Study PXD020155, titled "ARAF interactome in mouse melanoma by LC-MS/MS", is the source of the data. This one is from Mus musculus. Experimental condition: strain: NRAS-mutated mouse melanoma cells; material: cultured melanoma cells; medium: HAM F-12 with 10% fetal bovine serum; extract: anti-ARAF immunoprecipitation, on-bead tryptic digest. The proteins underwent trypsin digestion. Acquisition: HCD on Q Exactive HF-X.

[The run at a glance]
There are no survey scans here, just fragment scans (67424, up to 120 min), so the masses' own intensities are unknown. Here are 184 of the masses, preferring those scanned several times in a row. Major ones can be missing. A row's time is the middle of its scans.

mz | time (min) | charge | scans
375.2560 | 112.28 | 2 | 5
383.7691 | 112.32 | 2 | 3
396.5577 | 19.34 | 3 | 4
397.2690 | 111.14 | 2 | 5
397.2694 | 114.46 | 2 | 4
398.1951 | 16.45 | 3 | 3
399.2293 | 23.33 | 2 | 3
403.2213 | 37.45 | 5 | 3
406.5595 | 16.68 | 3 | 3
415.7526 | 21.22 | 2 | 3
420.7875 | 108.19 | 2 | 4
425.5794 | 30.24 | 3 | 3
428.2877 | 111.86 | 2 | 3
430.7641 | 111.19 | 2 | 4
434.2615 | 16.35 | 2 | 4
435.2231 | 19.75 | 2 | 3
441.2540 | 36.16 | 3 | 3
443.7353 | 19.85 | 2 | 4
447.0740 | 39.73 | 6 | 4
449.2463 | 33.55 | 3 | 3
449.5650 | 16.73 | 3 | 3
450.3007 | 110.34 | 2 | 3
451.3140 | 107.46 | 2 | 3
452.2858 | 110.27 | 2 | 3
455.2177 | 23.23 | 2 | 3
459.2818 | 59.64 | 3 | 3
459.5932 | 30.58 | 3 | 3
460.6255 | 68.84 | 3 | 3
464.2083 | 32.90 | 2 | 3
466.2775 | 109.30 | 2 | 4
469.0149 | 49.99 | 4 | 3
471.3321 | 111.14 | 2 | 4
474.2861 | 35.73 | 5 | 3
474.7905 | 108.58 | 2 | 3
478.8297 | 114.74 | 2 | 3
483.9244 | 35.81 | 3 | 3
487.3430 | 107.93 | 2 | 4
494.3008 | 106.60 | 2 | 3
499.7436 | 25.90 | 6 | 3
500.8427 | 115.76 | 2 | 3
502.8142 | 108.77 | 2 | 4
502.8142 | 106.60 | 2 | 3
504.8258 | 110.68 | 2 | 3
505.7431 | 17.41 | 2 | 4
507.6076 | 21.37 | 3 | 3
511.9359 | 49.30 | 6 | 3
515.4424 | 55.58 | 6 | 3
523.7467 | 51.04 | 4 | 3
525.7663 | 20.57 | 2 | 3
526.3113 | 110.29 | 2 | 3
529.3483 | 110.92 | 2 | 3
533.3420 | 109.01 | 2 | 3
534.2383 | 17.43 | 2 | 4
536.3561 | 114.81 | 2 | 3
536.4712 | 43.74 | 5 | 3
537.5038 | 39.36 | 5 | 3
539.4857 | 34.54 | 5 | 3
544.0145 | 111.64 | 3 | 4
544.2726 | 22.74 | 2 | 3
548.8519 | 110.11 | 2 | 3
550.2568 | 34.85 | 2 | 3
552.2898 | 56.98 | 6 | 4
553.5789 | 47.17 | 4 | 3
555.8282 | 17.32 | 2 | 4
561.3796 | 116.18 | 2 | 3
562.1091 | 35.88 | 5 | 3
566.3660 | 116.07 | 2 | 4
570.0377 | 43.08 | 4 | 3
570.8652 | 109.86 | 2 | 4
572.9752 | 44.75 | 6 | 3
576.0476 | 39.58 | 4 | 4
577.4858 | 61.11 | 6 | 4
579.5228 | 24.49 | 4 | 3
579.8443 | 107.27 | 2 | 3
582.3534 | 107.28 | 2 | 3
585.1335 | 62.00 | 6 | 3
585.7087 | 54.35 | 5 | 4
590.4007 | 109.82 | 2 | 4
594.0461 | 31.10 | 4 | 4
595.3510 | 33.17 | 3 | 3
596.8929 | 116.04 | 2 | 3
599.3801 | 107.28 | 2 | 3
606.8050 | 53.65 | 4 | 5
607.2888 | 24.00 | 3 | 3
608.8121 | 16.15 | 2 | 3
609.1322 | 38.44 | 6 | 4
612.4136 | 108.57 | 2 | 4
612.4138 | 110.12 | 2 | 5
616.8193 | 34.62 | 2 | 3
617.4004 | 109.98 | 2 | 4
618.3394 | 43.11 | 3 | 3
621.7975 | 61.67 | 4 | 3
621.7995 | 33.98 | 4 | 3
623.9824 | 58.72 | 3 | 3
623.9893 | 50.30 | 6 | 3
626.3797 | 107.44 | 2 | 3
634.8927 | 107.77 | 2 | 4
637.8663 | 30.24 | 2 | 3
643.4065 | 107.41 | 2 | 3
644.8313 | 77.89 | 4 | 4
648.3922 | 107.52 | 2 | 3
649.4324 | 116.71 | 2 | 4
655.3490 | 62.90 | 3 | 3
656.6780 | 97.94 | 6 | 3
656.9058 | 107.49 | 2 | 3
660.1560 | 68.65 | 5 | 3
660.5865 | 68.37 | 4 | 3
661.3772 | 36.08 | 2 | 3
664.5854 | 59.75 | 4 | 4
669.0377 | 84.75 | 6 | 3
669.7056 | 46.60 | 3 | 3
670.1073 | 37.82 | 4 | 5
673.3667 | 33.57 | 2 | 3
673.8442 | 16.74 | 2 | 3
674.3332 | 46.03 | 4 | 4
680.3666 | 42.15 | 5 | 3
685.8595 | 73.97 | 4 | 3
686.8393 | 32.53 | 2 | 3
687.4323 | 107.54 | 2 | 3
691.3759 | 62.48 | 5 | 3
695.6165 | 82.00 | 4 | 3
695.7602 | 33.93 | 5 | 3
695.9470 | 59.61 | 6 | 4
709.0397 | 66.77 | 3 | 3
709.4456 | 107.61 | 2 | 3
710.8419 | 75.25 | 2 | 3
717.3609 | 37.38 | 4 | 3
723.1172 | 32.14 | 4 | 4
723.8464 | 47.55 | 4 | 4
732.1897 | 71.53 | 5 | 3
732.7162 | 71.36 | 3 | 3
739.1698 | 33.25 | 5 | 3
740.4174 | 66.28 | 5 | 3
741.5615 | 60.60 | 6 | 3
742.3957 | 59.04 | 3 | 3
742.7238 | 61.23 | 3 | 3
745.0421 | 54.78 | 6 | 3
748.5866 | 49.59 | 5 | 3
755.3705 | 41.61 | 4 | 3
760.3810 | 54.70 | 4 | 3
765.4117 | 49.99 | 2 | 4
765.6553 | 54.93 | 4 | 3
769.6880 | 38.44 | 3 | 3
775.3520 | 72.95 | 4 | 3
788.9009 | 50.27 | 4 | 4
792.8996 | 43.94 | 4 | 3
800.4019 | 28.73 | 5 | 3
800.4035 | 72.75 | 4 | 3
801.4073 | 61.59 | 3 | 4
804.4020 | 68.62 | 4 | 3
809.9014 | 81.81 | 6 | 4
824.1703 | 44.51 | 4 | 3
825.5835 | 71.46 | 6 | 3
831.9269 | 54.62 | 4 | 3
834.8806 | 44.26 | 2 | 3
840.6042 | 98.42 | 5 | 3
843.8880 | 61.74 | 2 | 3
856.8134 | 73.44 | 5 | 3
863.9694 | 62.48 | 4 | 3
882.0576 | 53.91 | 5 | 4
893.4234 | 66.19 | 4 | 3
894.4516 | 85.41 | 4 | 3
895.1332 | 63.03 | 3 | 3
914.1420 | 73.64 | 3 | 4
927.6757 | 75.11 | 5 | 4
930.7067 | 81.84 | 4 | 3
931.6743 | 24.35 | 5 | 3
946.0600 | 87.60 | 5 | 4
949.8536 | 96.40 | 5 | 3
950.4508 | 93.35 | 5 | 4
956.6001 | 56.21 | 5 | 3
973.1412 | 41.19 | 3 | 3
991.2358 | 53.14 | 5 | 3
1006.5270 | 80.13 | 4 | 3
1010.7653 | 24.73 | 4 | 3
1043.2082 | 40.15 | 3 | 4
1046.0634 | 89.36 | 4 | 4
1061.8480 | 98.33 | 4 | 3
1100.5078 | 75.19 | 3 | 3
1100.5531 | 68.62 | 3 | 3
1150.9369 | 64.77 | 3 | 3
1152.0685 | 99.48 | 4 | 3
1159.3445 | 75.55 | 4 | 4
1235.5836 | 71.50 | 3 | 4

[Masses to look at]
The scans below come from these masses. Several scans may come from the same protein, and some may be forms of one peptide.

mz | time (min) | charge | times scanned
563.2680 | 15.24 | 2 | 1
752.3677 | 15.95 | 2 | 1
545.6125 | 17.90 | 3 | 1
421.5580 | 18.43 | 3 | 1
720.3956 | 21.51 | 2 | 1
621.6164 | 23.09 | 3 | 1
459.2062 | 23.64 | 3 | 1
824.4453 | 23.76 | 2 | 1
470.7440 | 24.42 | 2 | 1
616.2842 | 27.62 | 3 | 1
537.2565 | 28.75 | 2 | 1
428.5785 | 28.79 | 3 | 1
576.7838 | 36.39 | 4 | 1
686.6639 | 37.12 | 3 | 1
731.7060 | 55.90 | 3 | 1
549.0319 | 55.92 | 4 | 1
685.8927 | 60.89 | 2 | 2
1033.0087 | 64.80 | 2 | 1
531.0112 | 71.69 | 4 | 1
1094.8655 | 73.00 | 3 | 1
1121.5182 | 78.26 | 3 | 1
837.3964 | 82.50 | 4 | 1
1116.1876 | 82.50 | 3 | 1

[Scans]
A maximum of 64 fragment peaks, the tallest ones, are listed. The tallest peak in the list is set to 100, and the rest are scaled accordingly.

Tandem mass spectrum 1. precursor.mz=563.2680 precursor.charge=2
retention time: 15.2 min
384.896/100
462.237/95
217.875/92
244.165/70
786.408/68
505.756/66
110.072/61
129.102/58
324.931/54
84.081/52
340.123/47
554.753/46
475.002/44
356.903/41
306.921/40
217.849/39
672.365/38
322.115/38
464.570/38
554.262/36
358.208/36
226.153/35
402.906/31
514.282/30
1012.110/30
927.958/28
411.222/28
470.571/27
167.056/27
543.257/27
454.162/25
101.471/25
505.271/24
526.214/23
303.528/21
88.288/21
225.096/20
Hits:
1) DSHNAKDNPK, 99%
Matched peaks: 84.081 imm K-NH3; 110.072 imm H; 129.102 y1-H2O; 226.153 y2-H2O; 244.165 y2; 322.115 b3-H2O; 340.123 b3; 358.208 y3; 454.162 b4; 462.237 y8²⁺; 505.756 y9²⁺; 554.262 prec-H2O²⁺; 554.753 prec-NH3²⁺; 672.365 y6; 786.408 y7

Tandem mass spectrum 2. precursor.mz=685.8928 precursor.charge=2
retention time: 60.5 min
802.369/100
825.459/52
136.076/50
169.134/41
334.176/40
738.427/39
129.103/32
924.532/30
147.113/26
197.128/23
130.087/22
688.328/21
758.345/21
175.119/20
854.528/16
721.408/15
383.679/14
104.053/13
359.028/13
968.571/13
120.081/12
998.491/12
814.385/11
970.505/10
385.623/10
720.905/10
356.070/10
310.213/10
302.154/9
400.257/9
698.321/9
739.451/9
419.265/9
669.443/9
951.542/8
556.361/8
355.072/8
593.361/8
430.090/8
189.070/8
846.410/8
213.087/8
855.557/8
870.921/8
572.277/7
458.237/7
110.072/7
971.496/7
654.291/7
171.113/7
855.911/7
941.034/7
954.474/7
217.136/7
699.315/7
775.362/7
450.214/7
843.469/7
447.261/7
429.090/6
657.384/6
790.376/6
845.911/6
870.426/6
Hits:
1) LGYLVSPPQQIR, 99%
Matched peaks: 136.076 imm Y; 171.113 b2; 175.119 y1; 334.176 b3; 419.265 a4; 447.261 b4; 738.427 y6; 825.459 y7; 924.532 y8

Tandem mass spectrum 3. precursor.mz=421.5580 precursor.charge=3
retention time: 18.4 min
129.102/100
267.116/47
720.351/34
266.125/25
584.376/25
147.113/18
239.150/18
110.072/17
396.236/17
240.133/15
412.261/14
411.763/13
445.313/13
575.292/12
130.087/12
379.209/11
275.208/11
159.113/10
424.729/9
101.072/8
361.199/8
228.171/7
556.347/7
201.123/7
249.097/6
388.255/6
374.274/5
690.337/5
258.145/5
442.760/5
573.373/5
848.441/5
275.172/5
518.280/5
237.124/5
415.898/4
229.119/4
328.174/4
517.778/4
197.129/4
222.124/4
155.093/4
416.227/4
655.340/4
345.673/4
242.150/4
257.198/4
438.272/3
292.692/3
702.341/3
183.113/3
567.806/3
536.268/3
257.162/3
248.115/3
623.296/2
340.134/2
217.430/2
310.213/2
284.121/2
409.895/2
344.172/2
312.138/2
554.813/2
Hits:
1) IDSVKPSSSSQK, 99%
Matched peaks: 101.072 imm Q; 129.102 y1-H2O; 130.087 y1-NH3; 147.113 y1; 201.123 a2; 229.119 b2; 257.162 y2-H2O; 258.145 y2-NH3; 275.172 y2; 424.729 y8²⁺; 517.778 y10²⁺; 518.280 y10²⁺ M+1; 536.268 y5; 575.292 y11²⁺; 623.296 y6; 702.341 y7-H2O; 720.351 y7; 848.441 y8

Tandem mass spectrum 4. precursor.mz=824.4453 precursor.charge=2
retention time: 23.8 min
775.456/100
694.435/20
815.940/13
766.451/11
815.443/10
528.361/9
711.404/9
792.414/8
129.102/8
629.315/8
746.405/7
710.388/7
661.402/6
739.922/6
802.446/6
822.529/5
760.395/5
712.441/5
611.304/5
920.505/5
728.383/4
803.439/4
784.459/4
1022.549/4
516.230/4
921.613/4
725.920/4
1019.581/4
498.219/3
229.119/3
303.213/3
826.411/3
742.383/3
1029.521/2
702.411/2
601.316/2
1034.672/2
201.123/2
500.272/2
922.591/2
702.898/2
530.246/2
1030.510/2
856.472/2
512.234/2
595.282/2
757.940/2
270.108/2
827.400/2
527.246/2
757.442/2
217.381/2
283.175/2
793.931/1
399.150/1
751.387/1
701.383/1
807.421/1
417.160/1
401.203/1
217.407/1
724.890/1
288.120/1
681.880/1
Hits:
1) VEGTEIVKPS(ph)PKRK, 99%
Matched peaks: 129.102 y1-H2O; 201.123 a2; 229.119 b2; 270.108 internal EGT-H2O; 288.120 internal EGT; 303.213 y2; 401.203 internal GTEI; 417.160 internal EGTE; 498.219 b5-H2O; 516.230 b5; 528.361 y4; 601.316 a6; 611.304 b6-H2O; 629.315 b6; 661.402 y12-H3PO4²⁺; 681.880 y11²⁺; 694.435 y6-H3PO4; 701.383 y12-H2O²⁺; 702.411 b13-H3PO4²⁺; 710.388 y12²⁺; 725.920 y13-H3PO4²⁺; 728.383 b7; 742.383 b13-H2O²⁺; 751.387 b13²⁺; 775.456 prec-H3PO4²⁺; 792.414 y6; 815.443 prec-H2O²⁺; 815.940 prec-NH3²⁺; 822.529 y7-H3PO4; 856.472 b8; 920.505 y7; 1019.581 y8; 1022.549 b10-H3PO4; 1034.672 y9-H3PO4

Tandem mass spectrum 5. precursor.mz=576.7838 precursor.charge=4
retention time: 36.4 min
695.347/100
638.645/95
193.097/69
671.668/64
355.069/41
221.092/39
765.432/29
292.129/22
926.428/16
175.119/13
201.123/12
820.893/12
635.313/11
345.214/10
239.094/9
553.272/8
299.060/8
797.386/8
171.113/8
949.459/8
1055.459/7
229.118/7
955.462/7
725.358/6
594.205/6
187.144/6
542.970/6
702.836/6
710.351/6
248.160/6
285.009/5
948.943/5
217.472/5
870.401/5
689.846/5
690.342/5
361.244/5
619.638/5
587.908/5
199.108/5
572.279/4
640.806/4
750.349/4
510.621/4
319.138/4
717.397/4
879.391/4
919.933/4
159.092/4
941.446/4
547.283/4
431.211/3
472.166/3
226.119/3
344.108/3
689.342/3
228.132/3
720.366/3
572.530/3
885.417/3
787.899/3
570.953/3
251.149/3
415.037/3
Hits:
1) GYAVGAQPRPSANREDFSPER, 99%
Matched peaks: 171.113 internal AV; 175.119 y1; 193.097 a2; 221.092 b2; 226.119 internal QP; 228.132 internal AVG; 292.129 b3; 553.272 y14³⁺; 572.279 prec-H2O⁴⁺; 572.530 prec-NH3⁴⁺; 619.638 y16³⁺; 635.313 y5; 638.645 y17³⁺; 671.668 y18³⁺; 695.347 y19³⁺; 750.349 y6; 820.893 y14-NH3²⁺; 879.391 y7; 948.943 y17-NH3²⁺
Looks chimeric with: VEESYAMPTK, 2+, precursor 577.77. Ions: 229.118 b2; 248.160 y2; 345.214 y3; 710.351 y6; 797.386 y7; 926.428 y8

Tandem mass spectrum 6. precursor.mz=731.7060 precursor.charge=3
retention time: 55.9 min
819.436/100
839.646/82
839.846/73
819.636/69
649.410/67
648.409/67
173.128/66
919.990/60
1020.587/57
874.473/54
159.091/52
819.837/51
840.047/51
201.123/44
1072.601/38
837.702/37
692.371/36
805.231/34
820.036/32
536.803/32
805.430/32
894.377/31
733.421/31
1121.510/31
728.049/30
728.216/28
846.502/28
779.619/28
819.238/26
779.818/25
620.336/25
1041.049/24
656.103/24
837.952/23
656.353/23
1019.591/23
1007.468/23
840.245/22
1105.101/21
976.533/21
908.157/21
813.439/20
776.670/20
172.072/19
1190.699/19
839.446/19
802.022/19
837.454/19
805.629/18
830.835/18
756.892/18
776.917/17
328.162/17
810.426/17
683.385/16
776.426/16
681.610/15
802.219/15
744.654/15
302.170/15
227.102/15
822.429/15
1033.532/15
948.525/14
Hits:
1) KGEESESFLNPELLETSRK, 90%
Matched peaks: 536.803 y9²⁺; 620.336 y5; 733.421 y6; 846.502 y7; 894.377 b8; 1007.468 b9; 1072.601 y9; 1121.510 b10

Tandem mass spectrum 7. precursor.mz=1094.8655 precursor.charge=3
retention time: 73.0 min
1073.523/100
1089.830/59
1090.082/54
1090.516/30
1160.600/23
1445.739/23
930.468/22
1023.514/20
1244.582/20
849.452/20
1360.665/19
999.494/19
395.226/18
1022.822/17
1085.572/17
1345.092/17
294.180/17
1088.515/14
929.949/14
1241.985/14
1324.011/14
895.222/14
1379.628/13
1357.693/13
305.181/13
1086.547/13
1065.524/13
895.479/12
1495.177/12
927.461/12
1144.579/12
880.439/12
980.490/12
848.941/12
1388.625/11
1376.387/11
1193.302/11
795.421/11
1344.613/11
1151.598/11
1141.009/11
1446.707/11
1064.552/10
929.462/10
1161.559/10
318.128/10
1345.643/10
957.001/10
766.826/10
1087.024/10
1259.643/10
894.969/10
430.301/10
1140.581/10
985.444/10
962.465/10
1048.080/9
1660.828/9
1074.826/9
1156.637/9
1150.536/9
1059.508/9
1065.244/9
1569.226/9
Hits:
1) TDTLFVLPSRDDATPVRDEPM(ox)DAESITFK, 60%
Matched peaks: 294.180 y2; 318.128 b3; 395.226 y3; 795.421 y7; 1073.523 prec-CH4SO³⁺; 1244.582 b22²⁺; 1344.613 b24²⁺; 1360.665 b12; 1379.628 b25-NH3²⁺

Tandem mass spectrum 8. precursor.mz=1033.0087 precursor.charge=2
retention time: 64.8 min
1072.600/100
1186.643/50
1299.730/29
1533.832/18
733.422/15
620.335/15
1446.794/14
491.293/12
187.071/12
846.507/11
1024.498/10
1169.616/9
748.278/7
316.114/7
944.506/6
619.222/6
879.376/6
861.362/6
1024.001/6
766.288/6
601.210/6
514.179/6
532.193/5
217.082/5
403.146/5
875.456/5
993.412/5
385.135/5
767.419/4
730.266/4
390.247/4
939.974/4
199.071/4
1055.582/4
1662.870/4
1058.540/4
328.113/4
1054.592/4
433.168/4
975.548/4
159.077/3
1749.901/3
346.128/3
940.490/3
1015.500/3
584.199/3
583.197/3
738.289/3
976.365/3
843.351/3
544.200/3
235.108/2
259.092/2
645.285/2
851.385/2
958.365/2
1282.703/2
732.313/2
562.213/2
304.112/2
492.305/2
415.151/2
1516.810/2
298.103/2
Compared with scan 6, the neutral mass is about 128.09 Da lighter. The peaks in common include scan 6's y5, y6, y7 and y9. Shifted by that mass: scan 6's b8 to 766.288 (b7 here), b9 to 879.376 (b8 here), b10 to 993.412 (b9 here).
Hits:
1) GEESESFLNPELLETSRK, 99%
Matched peaks: 159.077 a2; 187.071 b2; 199.071 internal ES-H2O; 217.082 internal ES; 235.108 internal SF; 259.092 internal EE; 298.103 b3-H2O; 304.112 internal SES; 316.114 b3; 385.135 b4-H2O; 390.247 y3; 403.146 b4; 491.293 y4; 514.179 b5-H2O; 532.193 b5; 601.210 b6-H2O; 619.222 b6; 620.335 y5; 733.422 y6; 748.278 b7-H2O; 766.288 b7; 767.419 y13²⁺; 846.507 y7; 851.385 a8; 861.362 b8-H2O; 875.456 y15²⁺; 879.376 b8; 939.974 y16²⁺; 975.548 y8; 993.412 b9; 1024.001 prec-H2O²⁺; 1024.498 prec-NH3²⁺; 1054.592 y9-H2O; 1055.582 y9-NH3; 1072.600 y9; 1169.616 y10-NH3; 1186.643 y10; 1282.703 y11-NH3; 1299.730 y11; 1446.794 y12; 1516.810 y13-NH3; 1533.832 y13; 1662.870 y14; 1749.901 y15

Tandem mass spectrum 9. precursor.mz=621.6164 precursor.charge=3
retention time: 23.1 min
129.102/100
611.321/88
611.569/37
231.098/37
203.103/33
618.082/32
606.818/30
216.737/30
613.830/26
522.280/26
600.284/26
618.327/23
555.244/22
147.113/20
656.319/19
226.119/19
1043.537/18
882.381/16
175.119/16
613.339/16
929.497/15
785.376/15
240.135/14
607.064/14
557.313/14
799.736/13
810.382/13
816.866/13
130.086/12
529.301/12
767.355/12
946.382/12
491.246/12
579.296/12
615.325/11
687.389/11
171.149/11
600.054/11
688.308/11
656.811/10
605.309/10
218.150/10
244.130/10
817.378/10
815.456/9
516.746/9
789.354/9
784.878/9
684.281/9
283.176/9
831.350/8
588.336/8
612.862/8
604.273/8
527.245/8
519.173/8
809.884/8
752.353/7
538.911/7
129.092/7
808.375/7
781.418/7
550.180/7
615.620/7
Hits:
1) TEEKSVDKDFESSSM(ox)K, 99%
Matched peaks: 129.102 y1-H2O; 130.086 y1-NH3; 147.113 y1; 203.103 a2; 231.098 b2; 491.246 y5-CH4SO; 516.746 b9²⁺; 555.244 y5; 600.284 prec-CH4SO³⁺; 656.319 b6-H2O; 684.281 y6; 688.308 y12²⁺; 752.353 y13²⁺; 767.355 y7-CH4SO; 784.878 y14-CH4SO²⁺; 785.376 y14-CH4SO²⁺ M+1; 789.354 b7; 816.866 y14²⁺; 831.350 y7; 882.381 y8-CH4SO; 946.382 y8

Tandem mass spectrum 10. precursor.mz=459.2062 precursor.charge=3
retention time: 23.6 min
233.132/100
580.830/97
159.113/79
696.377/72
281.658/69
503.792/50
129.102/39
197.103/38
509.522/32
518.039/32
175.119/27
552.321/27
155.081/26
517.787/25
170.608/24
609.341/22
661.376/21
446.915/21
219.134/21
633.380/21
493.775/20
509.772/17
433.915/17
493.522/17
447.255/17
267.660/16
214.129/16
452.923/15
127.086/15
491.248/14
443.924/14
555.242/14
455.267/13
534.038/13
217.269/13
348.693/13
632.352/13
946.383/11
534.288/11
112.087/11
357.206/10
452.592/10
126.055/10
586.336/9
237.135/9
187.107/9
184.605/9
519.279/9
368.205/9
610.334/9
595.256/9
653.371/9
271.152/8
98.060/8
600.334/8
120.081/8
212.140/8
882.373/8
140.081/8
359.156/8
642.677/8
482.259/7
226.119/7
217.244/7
Hits:
1) SVDKDFESSSM(ox)K, 90%
Matched peaks: 120.081 imm F; 129.102 y1-H2O; 159.113 a2; 187.107 b2; 491.248 y5-CH4SO; 555.242 y5; 595.256 y10²⁺; 946.383 y8

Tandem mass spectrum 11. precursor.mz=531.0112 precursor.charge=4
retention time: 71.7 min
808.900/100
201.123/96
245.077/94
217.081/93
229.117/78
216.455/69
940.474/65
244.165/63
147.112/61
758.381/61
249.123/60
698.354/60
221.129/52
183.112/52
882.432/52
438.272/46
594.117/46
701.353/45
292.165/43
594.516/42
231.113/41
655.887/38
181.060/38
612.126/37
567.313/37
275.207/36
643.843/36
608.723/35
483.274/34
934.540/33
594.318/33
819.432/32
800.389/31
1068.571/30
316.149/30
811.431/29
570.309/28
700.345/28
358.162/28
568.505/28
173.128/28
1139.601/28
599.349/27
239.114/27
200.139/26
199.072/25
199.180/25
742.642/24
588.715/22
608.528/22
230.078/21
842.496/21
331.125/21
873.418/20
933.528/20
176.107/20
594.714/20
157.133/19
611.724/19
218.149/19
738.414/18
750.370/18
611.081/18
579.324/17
Hits:
1) LDEFTNDFAKELMEYKK, 99%
Matched peaks: 147.112 y1; 201.123 a2; 229.117 b2; 275.207 y2; 331.125 internal TND; 358.162 b3; 438.272 y3; 567.313 y4; 570.309 y9²⁺; 643.843 y10²⁺; 698.354 y5; 701.353 y11²⁺; 758.381 y12²⁺; 800.389 y13-NH3²⁺; 808.900 y13²⁺; 811.431 y6; 873.418 y14-H2O²⁺; 882.432 y14²⁺; 940.474 y7; 1068.571 y8; 1139.601 y9

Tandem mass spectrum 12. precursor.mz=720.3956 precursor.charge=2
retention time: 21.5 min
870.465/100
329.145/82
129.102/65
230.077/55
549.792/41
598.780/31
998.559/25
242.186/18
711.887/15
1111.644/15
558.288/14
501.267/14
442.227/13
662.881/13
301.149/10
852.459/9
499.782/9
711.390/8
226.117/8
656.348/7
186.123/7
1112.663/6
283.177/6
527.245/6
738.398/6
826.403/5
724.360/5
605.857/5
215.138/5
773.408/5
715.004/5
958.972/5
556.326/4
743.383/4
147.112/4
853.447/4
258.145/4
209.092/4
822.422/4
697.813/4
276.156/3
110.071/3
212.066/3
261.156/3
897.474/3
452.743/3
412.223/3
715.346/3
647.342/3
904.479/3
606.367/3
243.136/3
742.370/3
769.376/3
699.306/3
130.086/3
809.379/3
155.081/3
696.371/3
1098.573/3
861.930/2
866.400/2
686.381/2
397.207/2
Hits:
1) DNVLKPSKGPQEK, 99%
Matched peaks: 129.102 y1-H2O; 130.086 y1-NH3; 147.112 y1; 155.081 internal GP; 186.123 internal KG; 212.066 b2-H2O; 226.117 internal PQ; 230.077 b2; 242.186 internal LK; 258.145 y2-H2O; 276.156 y2; 283.177 internal KGP; 301.149 a3; 329.145 b3; 442.227 b4; 499.782 y9²⁺; 501.267 y4; 556.326 y10²⁺; 558.288 y5; 605.857 y11²⁺; 647.342 b12²⁺; 662.881 y12²⁺; 686.381 y6; 711.390 prec-H2O²⁺; 711.887 prec-NH3²⁺; 773.408 y7; 852.459 y8-H2O; 870.465 y8; 998.559 y9; 1111.644 y10

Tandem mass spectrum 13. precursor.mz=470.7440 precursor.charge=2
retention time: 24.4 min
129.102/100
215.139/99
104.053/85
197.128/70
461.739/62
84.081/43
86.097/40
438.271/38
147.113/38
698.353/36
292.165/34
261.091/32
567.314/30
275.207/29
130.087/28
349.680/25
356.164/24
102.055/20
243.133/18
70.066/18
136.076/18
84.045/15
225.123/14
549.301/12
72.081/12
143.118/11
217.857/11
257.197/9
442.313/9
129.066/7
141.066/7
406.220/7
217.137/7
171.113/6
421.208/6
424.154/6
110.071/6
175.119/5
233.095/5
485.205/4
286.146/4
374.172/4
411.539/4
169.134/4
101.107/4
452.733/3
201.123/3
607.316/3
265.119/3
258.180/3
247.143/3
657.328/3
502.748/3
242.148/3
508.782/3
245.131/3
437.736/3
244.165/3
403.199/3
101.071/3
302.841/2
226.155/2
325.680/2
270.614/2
Relative to scan 11, the neutral mass is about 1180.54 Da lighter. The peaks in common include that scan's y1, y2, y3, y4 and y5.
Hits:
1) ELMEYKK, 99%
Matched peaks: 84.045 imm E-H2O; 84.081 imm K-NH3; 86.097 imm L/I; 101.107 imm K; 102.055 a1; 104.053 imm M; 129.102 y1-H2O; 130.087 y1-NH3; 136.076 imm Y; 147.113 y1; 215.139 a2; 217.137 internal LM-CO; 225.123 b2-H2O; 233.095 internal ME-CO; 243.133 b2; 245.131 internal LM; 257.197 y2-H2O; 258.180 y2-NH3; 261.091 internal ME; 275.207 y2; 292.165 internal YK; 349.680 y5²⁺; 356.164 b3-H2O; 374.172 b3; 403.199 internal EYK-H2O; 406.220 y6²⁺; 421.208 internal EYK; 424.154 internal MEY; 438.271 y3; 461.739 prec-H2O²⁺; 485.205 b4-H2O; 549.301 y4-H2O; 567.314 y4; 698.353 y5

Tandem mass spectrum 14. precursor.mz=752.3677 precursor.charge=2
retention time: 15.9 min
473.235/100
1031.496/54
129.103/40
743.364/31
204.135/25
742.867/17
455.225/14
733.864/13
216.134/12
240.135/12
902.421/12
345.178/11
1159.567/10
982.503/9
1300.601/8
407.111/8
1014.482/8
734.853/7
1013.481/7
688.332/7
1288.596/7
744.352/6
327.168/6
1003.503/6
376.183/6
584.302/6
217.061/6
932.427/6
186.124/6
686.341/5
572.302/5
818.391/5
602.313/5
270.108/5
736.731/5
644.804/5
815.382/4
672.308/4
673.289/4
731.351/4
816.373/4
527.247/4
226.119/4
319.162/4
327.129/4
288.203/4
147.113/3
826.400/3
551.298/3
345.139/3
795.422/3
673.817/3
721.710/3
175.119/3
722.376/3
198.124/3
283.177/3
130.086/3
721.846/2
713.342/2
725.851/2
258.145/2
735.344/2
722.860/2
Hits:
1) SKEKESENVPGDGK, 99%
Matched peaks: 129.103 y1-H2O; 130.086 y1-NH3; 147.113 y1; 186.124 y2-H2O; 198.124 b2-H2O; 204.135 y2; 216.134 b2; 240.135 internal KE-H2O; 258.145 internal KE; 270.108 internal PGD; 319.162 y3; 327.129 internal PGDG; 327.168 b3-H2O; 345.178 b3; 376.183 y4; 455.225 y5-H2O; 473.235 y5; 572.302 y6; 584.302 b5-H2O; 602.313 b5; 644.804 y12²⁺; 672.308 b6-NH3; 686.341 y7; 743.364 prec-H2O²⁺; 815.382 y8; 818.391 b7; 902.421 y9; 932.427 b8; 1003.503 a9; 1013.481 b9-H2O; 1014.482 b9-NH3; 1031.496 b9; 1159.567 y11; 1288.596 y12; 1300.601 b12

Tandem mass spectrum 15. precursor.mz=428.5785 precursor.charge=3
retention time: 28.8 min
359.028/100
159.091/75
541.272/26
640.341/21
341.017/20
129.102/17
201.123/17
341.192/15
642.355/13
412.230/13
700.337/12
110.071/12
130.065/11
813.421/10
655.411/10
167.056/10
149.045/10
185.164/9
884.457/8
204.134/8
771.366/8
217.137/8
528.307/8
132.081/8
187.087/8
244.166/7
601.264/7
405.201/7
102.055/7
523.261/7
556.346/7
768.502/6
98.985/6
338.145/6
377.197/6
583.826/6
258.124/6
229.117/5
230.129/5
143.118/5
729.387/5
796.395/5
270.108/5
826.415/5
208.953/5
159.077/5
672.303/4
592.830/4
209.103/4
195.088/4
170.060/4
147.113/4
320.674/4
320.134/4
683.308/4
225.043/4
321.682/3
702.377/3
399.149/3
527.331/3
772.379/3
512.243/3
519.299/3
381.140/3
Relative to scan 4, the neutral mass is about 364.16 Da lighter. Recurring here: scan 4's b2. Shifted by that mass, divided by the ion's charge: scan 4's y7 to 556.346 (y5 here), y8 to 655.411 (y6 here), y12²⁺ to 528.307 (y10²⁺ here).
Hits:
1) VEGTEIVKPSPK, 90%
Matched peaks: 102.055 imm E; 129.102 y1-H2O; 147.113 y1; 201.123 a2; 229.117 b2; 244.166 y2; 519.299 y10-H2O²⁺; 528.307 y10²⁺; 556.346 y5; 583.826 y11-H2O²⁺; 592.830 y11²⁺; 655.411 y6; 768.502 y7
Looks chimeric with: IVRASNGDAWVEAHGK, 4+, precursor 428.22. Ions: 204.134 y2; 341.192 y3; 412.230 y4; 527.331 b5; 541.272 y5; 640.341 y6; 813.421 b8; 826.415 y7; 884.457 b9

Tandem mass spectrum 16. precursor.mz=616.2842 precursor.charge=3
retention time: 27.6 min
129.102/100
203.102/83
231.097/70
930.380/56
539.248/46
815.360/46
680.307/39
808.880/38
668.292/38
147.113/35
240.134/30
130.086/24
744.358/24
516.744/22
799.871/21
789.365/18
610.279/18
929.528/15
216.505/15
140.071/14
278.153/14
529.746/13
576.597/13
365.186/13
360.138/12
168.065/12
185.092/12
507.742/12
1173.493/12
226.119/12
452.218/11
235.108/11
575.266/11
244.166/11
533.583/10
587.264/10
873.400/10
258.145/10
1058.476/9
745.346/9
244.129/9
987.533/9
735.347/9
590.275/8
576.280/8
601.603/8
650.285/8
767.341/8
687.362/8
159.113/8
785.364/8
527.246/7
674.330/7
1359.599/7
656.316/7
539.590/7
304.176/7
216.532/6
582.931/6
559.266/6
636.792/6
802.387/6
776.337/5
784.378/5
Relative to scan 9, this peptide measures about 16.00 Da lighter. Shared peaks include scan 9's b2, b7, b9²⁺ and y1. Moved by the same mass, divided by the ion's charge: that scan's y5 to 539.248, y6 to 668.292, y7 to 815.360, y8 to 930.380, y12²⁺ to 680.307.
Hits:
1) TEEKSVDKDFESSSMK, 99%
Matched peaks: 129.102 y1-H2O; 130.086 y1-NH3; 147.113 y1; 203.102 a2; 231.097 b2; 240.134 internal EK-H2O; 244.129 internal DK; 258.145 internal EK; 278.153 y2; 360.138 b3; 365.186 y3; 452.218 y4; 507.742 b9-H2O²⁺; 516.744 b9²⁺; 529.746 y9²⁺; 539.248 y5; 539.590 y14³⁺; 575.266 b5; 587.264 y10²⁺; 590.275 b10²⁺; 610.279 prec-H2O³⁺; 636.792 y11²⁺; 650.285 y6-H2O; 656.316 b6-H2O; 668.292 y6; 674.330 b6; 680.307 y12²⁺; 735.347 y13-H2O²⁺; 744.358 y13²⁺; 776.337 b14-H2O²⁺; 789.365 b7; 799.871 y14-H2O²⁺; 808.880 y14²⁺; 815.360 y7; 873.400 y15²⁺; 930.380 y8; 1058.476 y9; 1173.493 y10; 1359.599 y12

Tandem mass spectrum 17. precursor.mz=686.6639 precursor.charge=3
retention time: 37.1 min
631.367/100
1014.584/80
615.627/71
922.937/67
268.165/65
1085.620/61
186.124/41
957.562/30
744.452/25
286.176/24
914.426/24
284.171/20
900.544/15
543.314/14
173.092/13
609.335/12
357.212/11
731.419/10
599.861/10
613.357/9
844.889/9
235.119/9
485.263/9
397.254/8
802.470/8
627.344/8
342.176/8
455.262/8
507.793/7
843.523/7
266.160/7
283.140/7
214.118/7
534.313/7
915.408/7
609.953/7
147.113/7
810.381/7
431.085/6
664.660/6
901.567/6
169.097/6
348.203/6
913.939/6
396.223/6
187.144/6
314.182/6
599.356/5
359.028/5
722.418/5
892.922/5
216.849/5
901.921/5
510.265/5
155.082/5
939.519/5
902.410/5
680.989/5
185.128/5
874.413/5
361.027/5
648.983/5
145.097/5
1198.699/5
Hits:
1) NVPQGETEREYFNRYR, 60%
Matched peaks: 186.124 a2; 214.118 b2; 615.627 y14³⁺; 680.989 prec-NH3³⁺; 810.381 y12²⁺; 874.413 y13²⁺; 913.939 y14-H2O²⁺; 914.426 y14-NH3²⁺; 922.937 y14²⁺

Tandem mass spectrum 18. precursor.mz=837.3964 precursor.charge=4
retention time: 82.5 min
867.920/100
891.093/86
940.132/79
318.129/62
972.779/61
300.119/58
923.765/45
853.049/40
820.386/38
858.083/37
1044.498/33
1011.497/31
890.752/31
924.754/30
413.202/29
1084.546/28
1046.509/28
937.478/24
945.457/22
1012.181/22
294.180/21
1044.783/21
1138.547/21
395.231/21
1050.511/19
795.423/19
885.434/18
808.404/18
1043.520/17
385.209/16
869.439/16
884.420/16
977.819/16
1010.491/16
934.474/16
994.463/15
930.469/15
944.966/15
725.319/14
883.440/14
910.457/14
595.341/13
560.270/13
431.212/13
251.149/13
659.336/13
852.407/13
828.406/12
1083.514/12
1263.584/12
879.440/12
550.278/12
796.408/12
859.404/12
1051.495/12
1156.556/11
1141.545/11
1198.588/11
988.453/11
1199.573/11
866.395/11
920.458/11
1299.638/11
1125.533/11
Hits:
1) TDTLFVLPSRDDAT(ph)PVRDEPMDAESITFK, 45%
2) TDTLFVLPS(ph)RDDATPVRDEPMDAESITFK, 25%
Matched peaks (first sequence): 294.180 y2; 300.119 b3-H2O; 318.129 b3; 395.231 y3; 413.202 b4-H2O; 431.212 b4; 560.270 b5-H2O; 595.341 y5; 659.336 b6-H2O; 795.423 y7; 853.049 y22³⁺; 859.404 y15-NH3²⁺; 867.920 y15²⁺; 890.752 y23³⁺; 891.093 y23³⁺ M+1; 910.457 y8; 923.765 y24³⁺; 944.966 y17-H3PO4²⁺; 972.779 y25³⁺; 1010.491 y26³⁺; 1138.547 y10

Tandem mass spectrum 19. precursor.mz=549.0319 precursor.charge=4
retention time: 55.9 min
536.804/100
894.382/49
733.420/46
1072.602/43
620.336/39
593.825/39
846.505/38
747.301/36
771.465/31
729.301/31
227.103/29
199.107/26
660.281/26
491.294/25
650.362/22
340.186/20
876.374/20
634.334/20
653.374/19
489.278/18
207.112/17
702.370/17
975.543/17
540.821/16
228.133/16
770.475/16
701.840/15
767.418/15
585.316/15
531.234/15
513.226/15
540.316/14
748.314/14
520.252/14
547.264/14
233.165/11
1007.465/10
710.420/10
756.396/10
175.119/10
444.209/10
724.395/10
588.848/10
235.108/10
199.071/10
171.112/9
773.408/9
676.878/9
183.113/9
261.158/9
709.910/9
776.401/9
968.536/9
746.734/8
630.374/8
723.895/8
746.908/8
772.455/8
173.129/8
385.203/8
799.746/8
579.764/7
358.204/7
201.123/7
The same neutral mass as scan 6, at another charge and at about the same time. Recurring here: that scan's b8, b9, y5, y6, y7, y9 and y9²⁺.
Hits:
1) KGEESESFLNPELLETSRK, 99%
Matched peaks: 199.107 internal PE-CO; 207.112 internal SF-CO; 227.103 internal PE; 228.133 internal LN; 233.165 internal FL-CO; 235.108 internal SF; 261.158 internal FL; 340.186 internal PEL; 358.204 y9³⁺; 444.209 b4; 491.294 y4; 513.226 b5-H2O; 531.234 b5; 536.804 y9²⁺; 585.316 y10-NH3²⁺; 593.825 y10²⁺; 620.336 y5; 650.362 y11²⁺; 660.281 b6; 723.895 y12²⁺; 724.395 y12²⁺ M+1; 729.301 b7-H2O; 733.420 y6; 767.418 y13²⁺; 846.505 y7; 876.374 b8-H2O; 894.382 b8; 975.543 y8; 1007.465 b9; 1072.602 y9

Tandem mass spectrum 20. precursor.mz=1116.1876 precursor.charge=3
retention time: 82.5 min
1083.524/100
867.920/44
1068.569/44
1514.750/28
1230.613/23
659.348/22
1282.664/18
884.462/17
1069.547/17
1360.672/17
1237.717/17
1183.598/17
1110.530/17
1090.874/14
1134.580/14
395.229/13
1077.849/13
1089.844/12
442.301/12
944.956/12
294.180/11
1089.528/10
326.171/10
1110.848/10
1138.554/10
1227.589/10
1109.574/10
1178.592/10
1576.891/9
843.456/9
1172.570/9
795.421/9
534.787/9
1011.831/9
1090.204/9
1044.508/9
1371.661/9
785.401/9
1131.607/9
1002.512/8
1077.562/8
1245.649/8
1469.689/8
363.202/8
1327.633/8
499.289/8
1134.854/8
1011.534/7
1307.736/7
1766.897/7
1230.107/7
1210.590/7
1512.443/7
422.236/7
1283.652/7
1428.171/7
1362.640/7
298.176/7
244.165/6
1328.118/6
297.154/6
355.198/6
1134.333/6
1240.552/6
Hits:
1) TDTLFVLPSRDDAT(ph)PVRDEPMDAESITFK, 85%
Matched peaks: 294.180 y2; 298.176 y5²⁺; 395.229 y3; 795.421 y7; 867.920 y15²⁺; 944.956 y17-H3PO4²⁺; 1083.524 prec-H3PO4³⁺; 1138.554 y10; 1227.589 b22-H3PO4²⁺; 1245.649 b11; 1327.633 b24-H3PO4²⁺; 1360.672 b12; 1514.750 b14-H3PO4

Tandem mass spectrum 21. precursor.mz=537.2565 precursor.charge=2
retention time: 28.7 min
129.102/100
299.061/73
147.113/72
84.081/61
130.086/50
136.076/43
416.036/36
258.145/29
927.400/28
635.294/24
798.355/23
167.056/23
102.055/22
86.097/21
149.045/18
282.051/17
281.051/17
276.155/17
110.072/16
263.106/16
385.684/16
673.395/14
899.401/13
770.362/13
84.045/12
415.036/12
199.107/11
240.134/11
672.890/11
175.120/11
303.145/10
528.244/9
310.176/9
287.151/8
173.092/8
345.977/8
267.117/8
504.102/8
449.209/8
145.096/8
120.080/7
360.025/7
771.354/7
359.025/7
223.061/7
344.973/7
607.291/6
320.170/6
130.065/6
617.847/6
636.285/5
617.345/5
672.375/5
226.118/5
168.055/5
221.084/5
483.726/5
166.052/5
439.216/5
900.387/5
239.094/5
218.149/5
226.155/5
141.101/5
Hits:
1) YREWYEK, 99%
Matched peaks: 84.045 imm E-H2O; 84.081 imm K-NH3; 102.055 imm E; 129.102 y1-H2O; 130.086 y1-NH3; 136.076 imm Y; 147.113 y1; 258.145 y2-H2O; 276.155 y2; 303.145 b2-NH3; 320.170 b2; 439.216 y3; 449.209 b3; 528.244 prec-H2O²⁺; 607.291 y4-H2O; 635.294 b4; 770.362 a5; 798.355 b5; 899.401 a6; 927.400 b6

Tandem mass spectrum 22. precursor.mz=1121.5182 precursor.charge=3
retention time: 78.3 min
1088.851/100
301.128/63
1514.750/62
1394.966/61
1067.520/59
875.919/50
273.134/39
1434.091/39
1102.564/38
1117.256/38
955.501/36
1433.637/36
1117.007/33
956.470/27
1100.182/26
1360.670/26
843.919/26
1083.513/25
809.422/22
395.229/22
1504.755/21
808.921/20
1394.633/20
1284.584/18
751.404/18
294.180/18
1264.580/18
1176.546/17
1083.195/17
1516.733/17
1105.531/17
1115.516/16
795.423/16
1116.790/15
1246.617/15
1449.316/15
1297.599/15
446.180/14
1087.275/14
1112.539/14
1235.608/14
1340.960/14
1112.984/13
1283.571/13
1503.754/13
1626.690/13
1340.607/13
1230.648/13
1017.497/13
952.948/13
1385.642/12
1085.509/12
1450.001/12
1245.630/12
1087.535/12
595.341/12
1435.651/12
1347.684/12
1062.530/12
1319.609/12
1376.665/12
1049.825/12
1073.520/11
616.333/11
Hits:
1) TDTLFVLPSRDDAT(ph)PVRDEPM(ox)DAESITFK, 35%
2) T(ph)DTLFVLPSRDDATPVRDEPM(ox)DAESITFK, 10%
Matched peaks (first sequence): 294.180 y2; 395.229 y3; 595.341 y5; 795.423 y7; 843.919 y15-CH4SO²⁺; 875.919 y15²⁺; 952.948 y17-H3PO4²⁺; 1088.851 prec-H3PO4³⁺; 1100.182 prec-CH4SO³⁺; 1115.516 prec-H2O³⁺; 1245.630 b11; 1283.571 y11; 1284.584 b22²⁺; 1360.670 b12; 1435.651 b26-H3PO4²⁺; 1514.750 b14-H3PO4

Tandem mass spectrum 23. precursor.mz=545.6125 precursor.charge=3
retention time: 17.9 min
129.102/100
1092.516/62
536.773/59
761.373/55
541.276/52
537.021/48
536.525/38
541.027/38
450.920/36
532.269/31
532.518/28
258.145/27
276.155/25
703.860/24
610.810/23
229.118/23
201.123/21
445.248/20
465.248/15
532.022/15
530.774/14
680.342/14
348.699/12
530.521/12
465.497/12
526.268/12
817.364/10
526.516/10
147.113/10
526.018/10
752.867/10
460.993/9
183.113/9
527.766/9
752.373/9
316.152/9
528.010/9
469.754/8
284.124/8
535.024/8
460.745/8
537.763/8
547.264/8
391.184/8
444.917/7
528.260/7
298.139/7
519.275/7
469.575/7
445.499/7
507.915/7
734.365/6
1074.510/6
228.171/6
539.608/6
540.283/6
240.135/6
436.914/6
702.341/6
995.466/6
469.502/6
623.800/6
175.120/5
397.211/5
Compared with scan 3, the neutral mass is about 372.16 Da heavier. Shared peaks include scan 3's b2 and y1. Shifted by that mass, divided by the ion's charge: scan 3's y6 to 995.466 (y9 here), y7 to 1092.516 (y10 here), y8²⁺ to 610.810 (y11²⁺ here), y10²⁺ to 703.860 (y13²⁺ here), y11²⁺ to 761.373 (y14²⁺ here).
Hits:
1) IDSVKPSSSSQKDEK, 99%
Matched peaks: 129.102 y1-H2O; 147.113 y1; 201.123 a2; 229.118 b2; 258.145 y2-H2O; 276.155 y2; 298.139 b3-H2O; 316.152 b3; 391.184 y3; 397.211 b4-H2O; 469.575 y13³⁺; 507.915 y14³⁺; 519.275 y4; 539.608 prec-H2O³⁺; 610.810 y11²⁺; 680.342 b13²⁺; 703.860 y13²⁺; 734.365 y6; 752.373 y14-H2O²⁺; 752.867 y14-NH3²⁺; 761.373 y14²⁺; 995.466 y9; 1074.510 y10-H2O; 1092.516 y10

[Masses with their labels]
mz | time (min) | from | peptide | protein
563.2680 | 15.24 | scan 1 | DSHNAKDNPK | Rbbp6
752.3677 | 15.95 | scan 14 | SKEKESENVPGDGK | Rbbp6
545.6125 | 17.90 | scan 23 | IDSVKPSSSSQKDEK | Rbbp6
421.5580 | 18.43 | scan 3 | IDSVKPSSSSQK | Rbbp6
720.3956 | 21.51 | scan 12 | DNVLKPSKGPQEK | Rbbp6
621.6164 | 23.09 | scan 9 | TEEKSVDKDFESSSM(ox)K | Rbbp6
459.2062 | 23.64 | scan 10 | SVDKDFESSSM(ox)K | Rbbp6
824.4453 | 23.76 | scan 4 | VEGTEIVKPS(ph)PKRK | Rbbp6
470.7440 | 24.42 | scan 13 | ELMEYKK | Rbbp6
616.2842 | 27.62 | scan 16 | TEEKSVDKDFESSSMK | Rbbp6
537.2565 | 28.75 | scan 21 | YREWYEK | Rbbp6
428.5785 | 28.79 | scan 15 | VEGTEIVKPSPK | Rbbp6
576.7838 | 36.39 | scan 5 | GYAVGAQPRPSANREDFSPER | Rbbp6
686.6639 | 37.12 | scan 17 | NVPQGETEREYFNRYR (uncertain) | Rbbp6, if the peptide is right
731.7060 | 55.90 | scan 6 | KGEESESFLNPELLETSRK | Rbbp6
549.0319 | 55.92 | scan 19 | KGEESESFLNPELLETSRK | Rbbp6
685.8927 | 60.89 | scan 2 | LGYLVSPPQQIR | Rbbp6
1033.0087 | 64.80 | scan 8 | GEESESFLNPELLETSRK | Rbbp6
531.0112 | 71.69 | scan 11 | LDEFTNDFAKELMEYKK | Rbbp6
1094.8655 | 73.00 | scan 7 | TDTLFVLPSRDDATPVRDEPM(ox)DAESITFK (uncertain) | Rbbp6, if the peptide is right
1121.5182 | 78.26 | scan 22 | TDTLFVLPSRDDAT(ph)PVRDEPM(ox)DAESITFK (only a guess) | Rbbp6, if the peptide is right
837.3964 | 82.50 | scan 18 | TDTLFVLPSRDDAT(ph)PVRDEPMDAESITFK (only a guess) | Rbbp6, if the peptide is right
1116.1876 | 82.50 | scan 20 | TDTLFVLPSRDDAT(ph)PVRDEPMDAESITFK | Rbbp6

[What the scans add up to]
- Scans 1, 2, 3, 4, 5, 6, 8, 9, 10, 11, 12, 13, 14, 15, 16, 19, 20, 21 and 23: 17 peptides of E3 ubiquitin-protein ligase RBBP6 (Rbbp6, P97868). These scans cover residues 512-523, 659-675, 835-841, 845-865, 907-930, 942-960, 972-1000, 1033-1045, 1070-1084, 1151-1166 and 1170-1183 of its 1790 residues. Scans 7, 17, 18 and 22 may belong here too.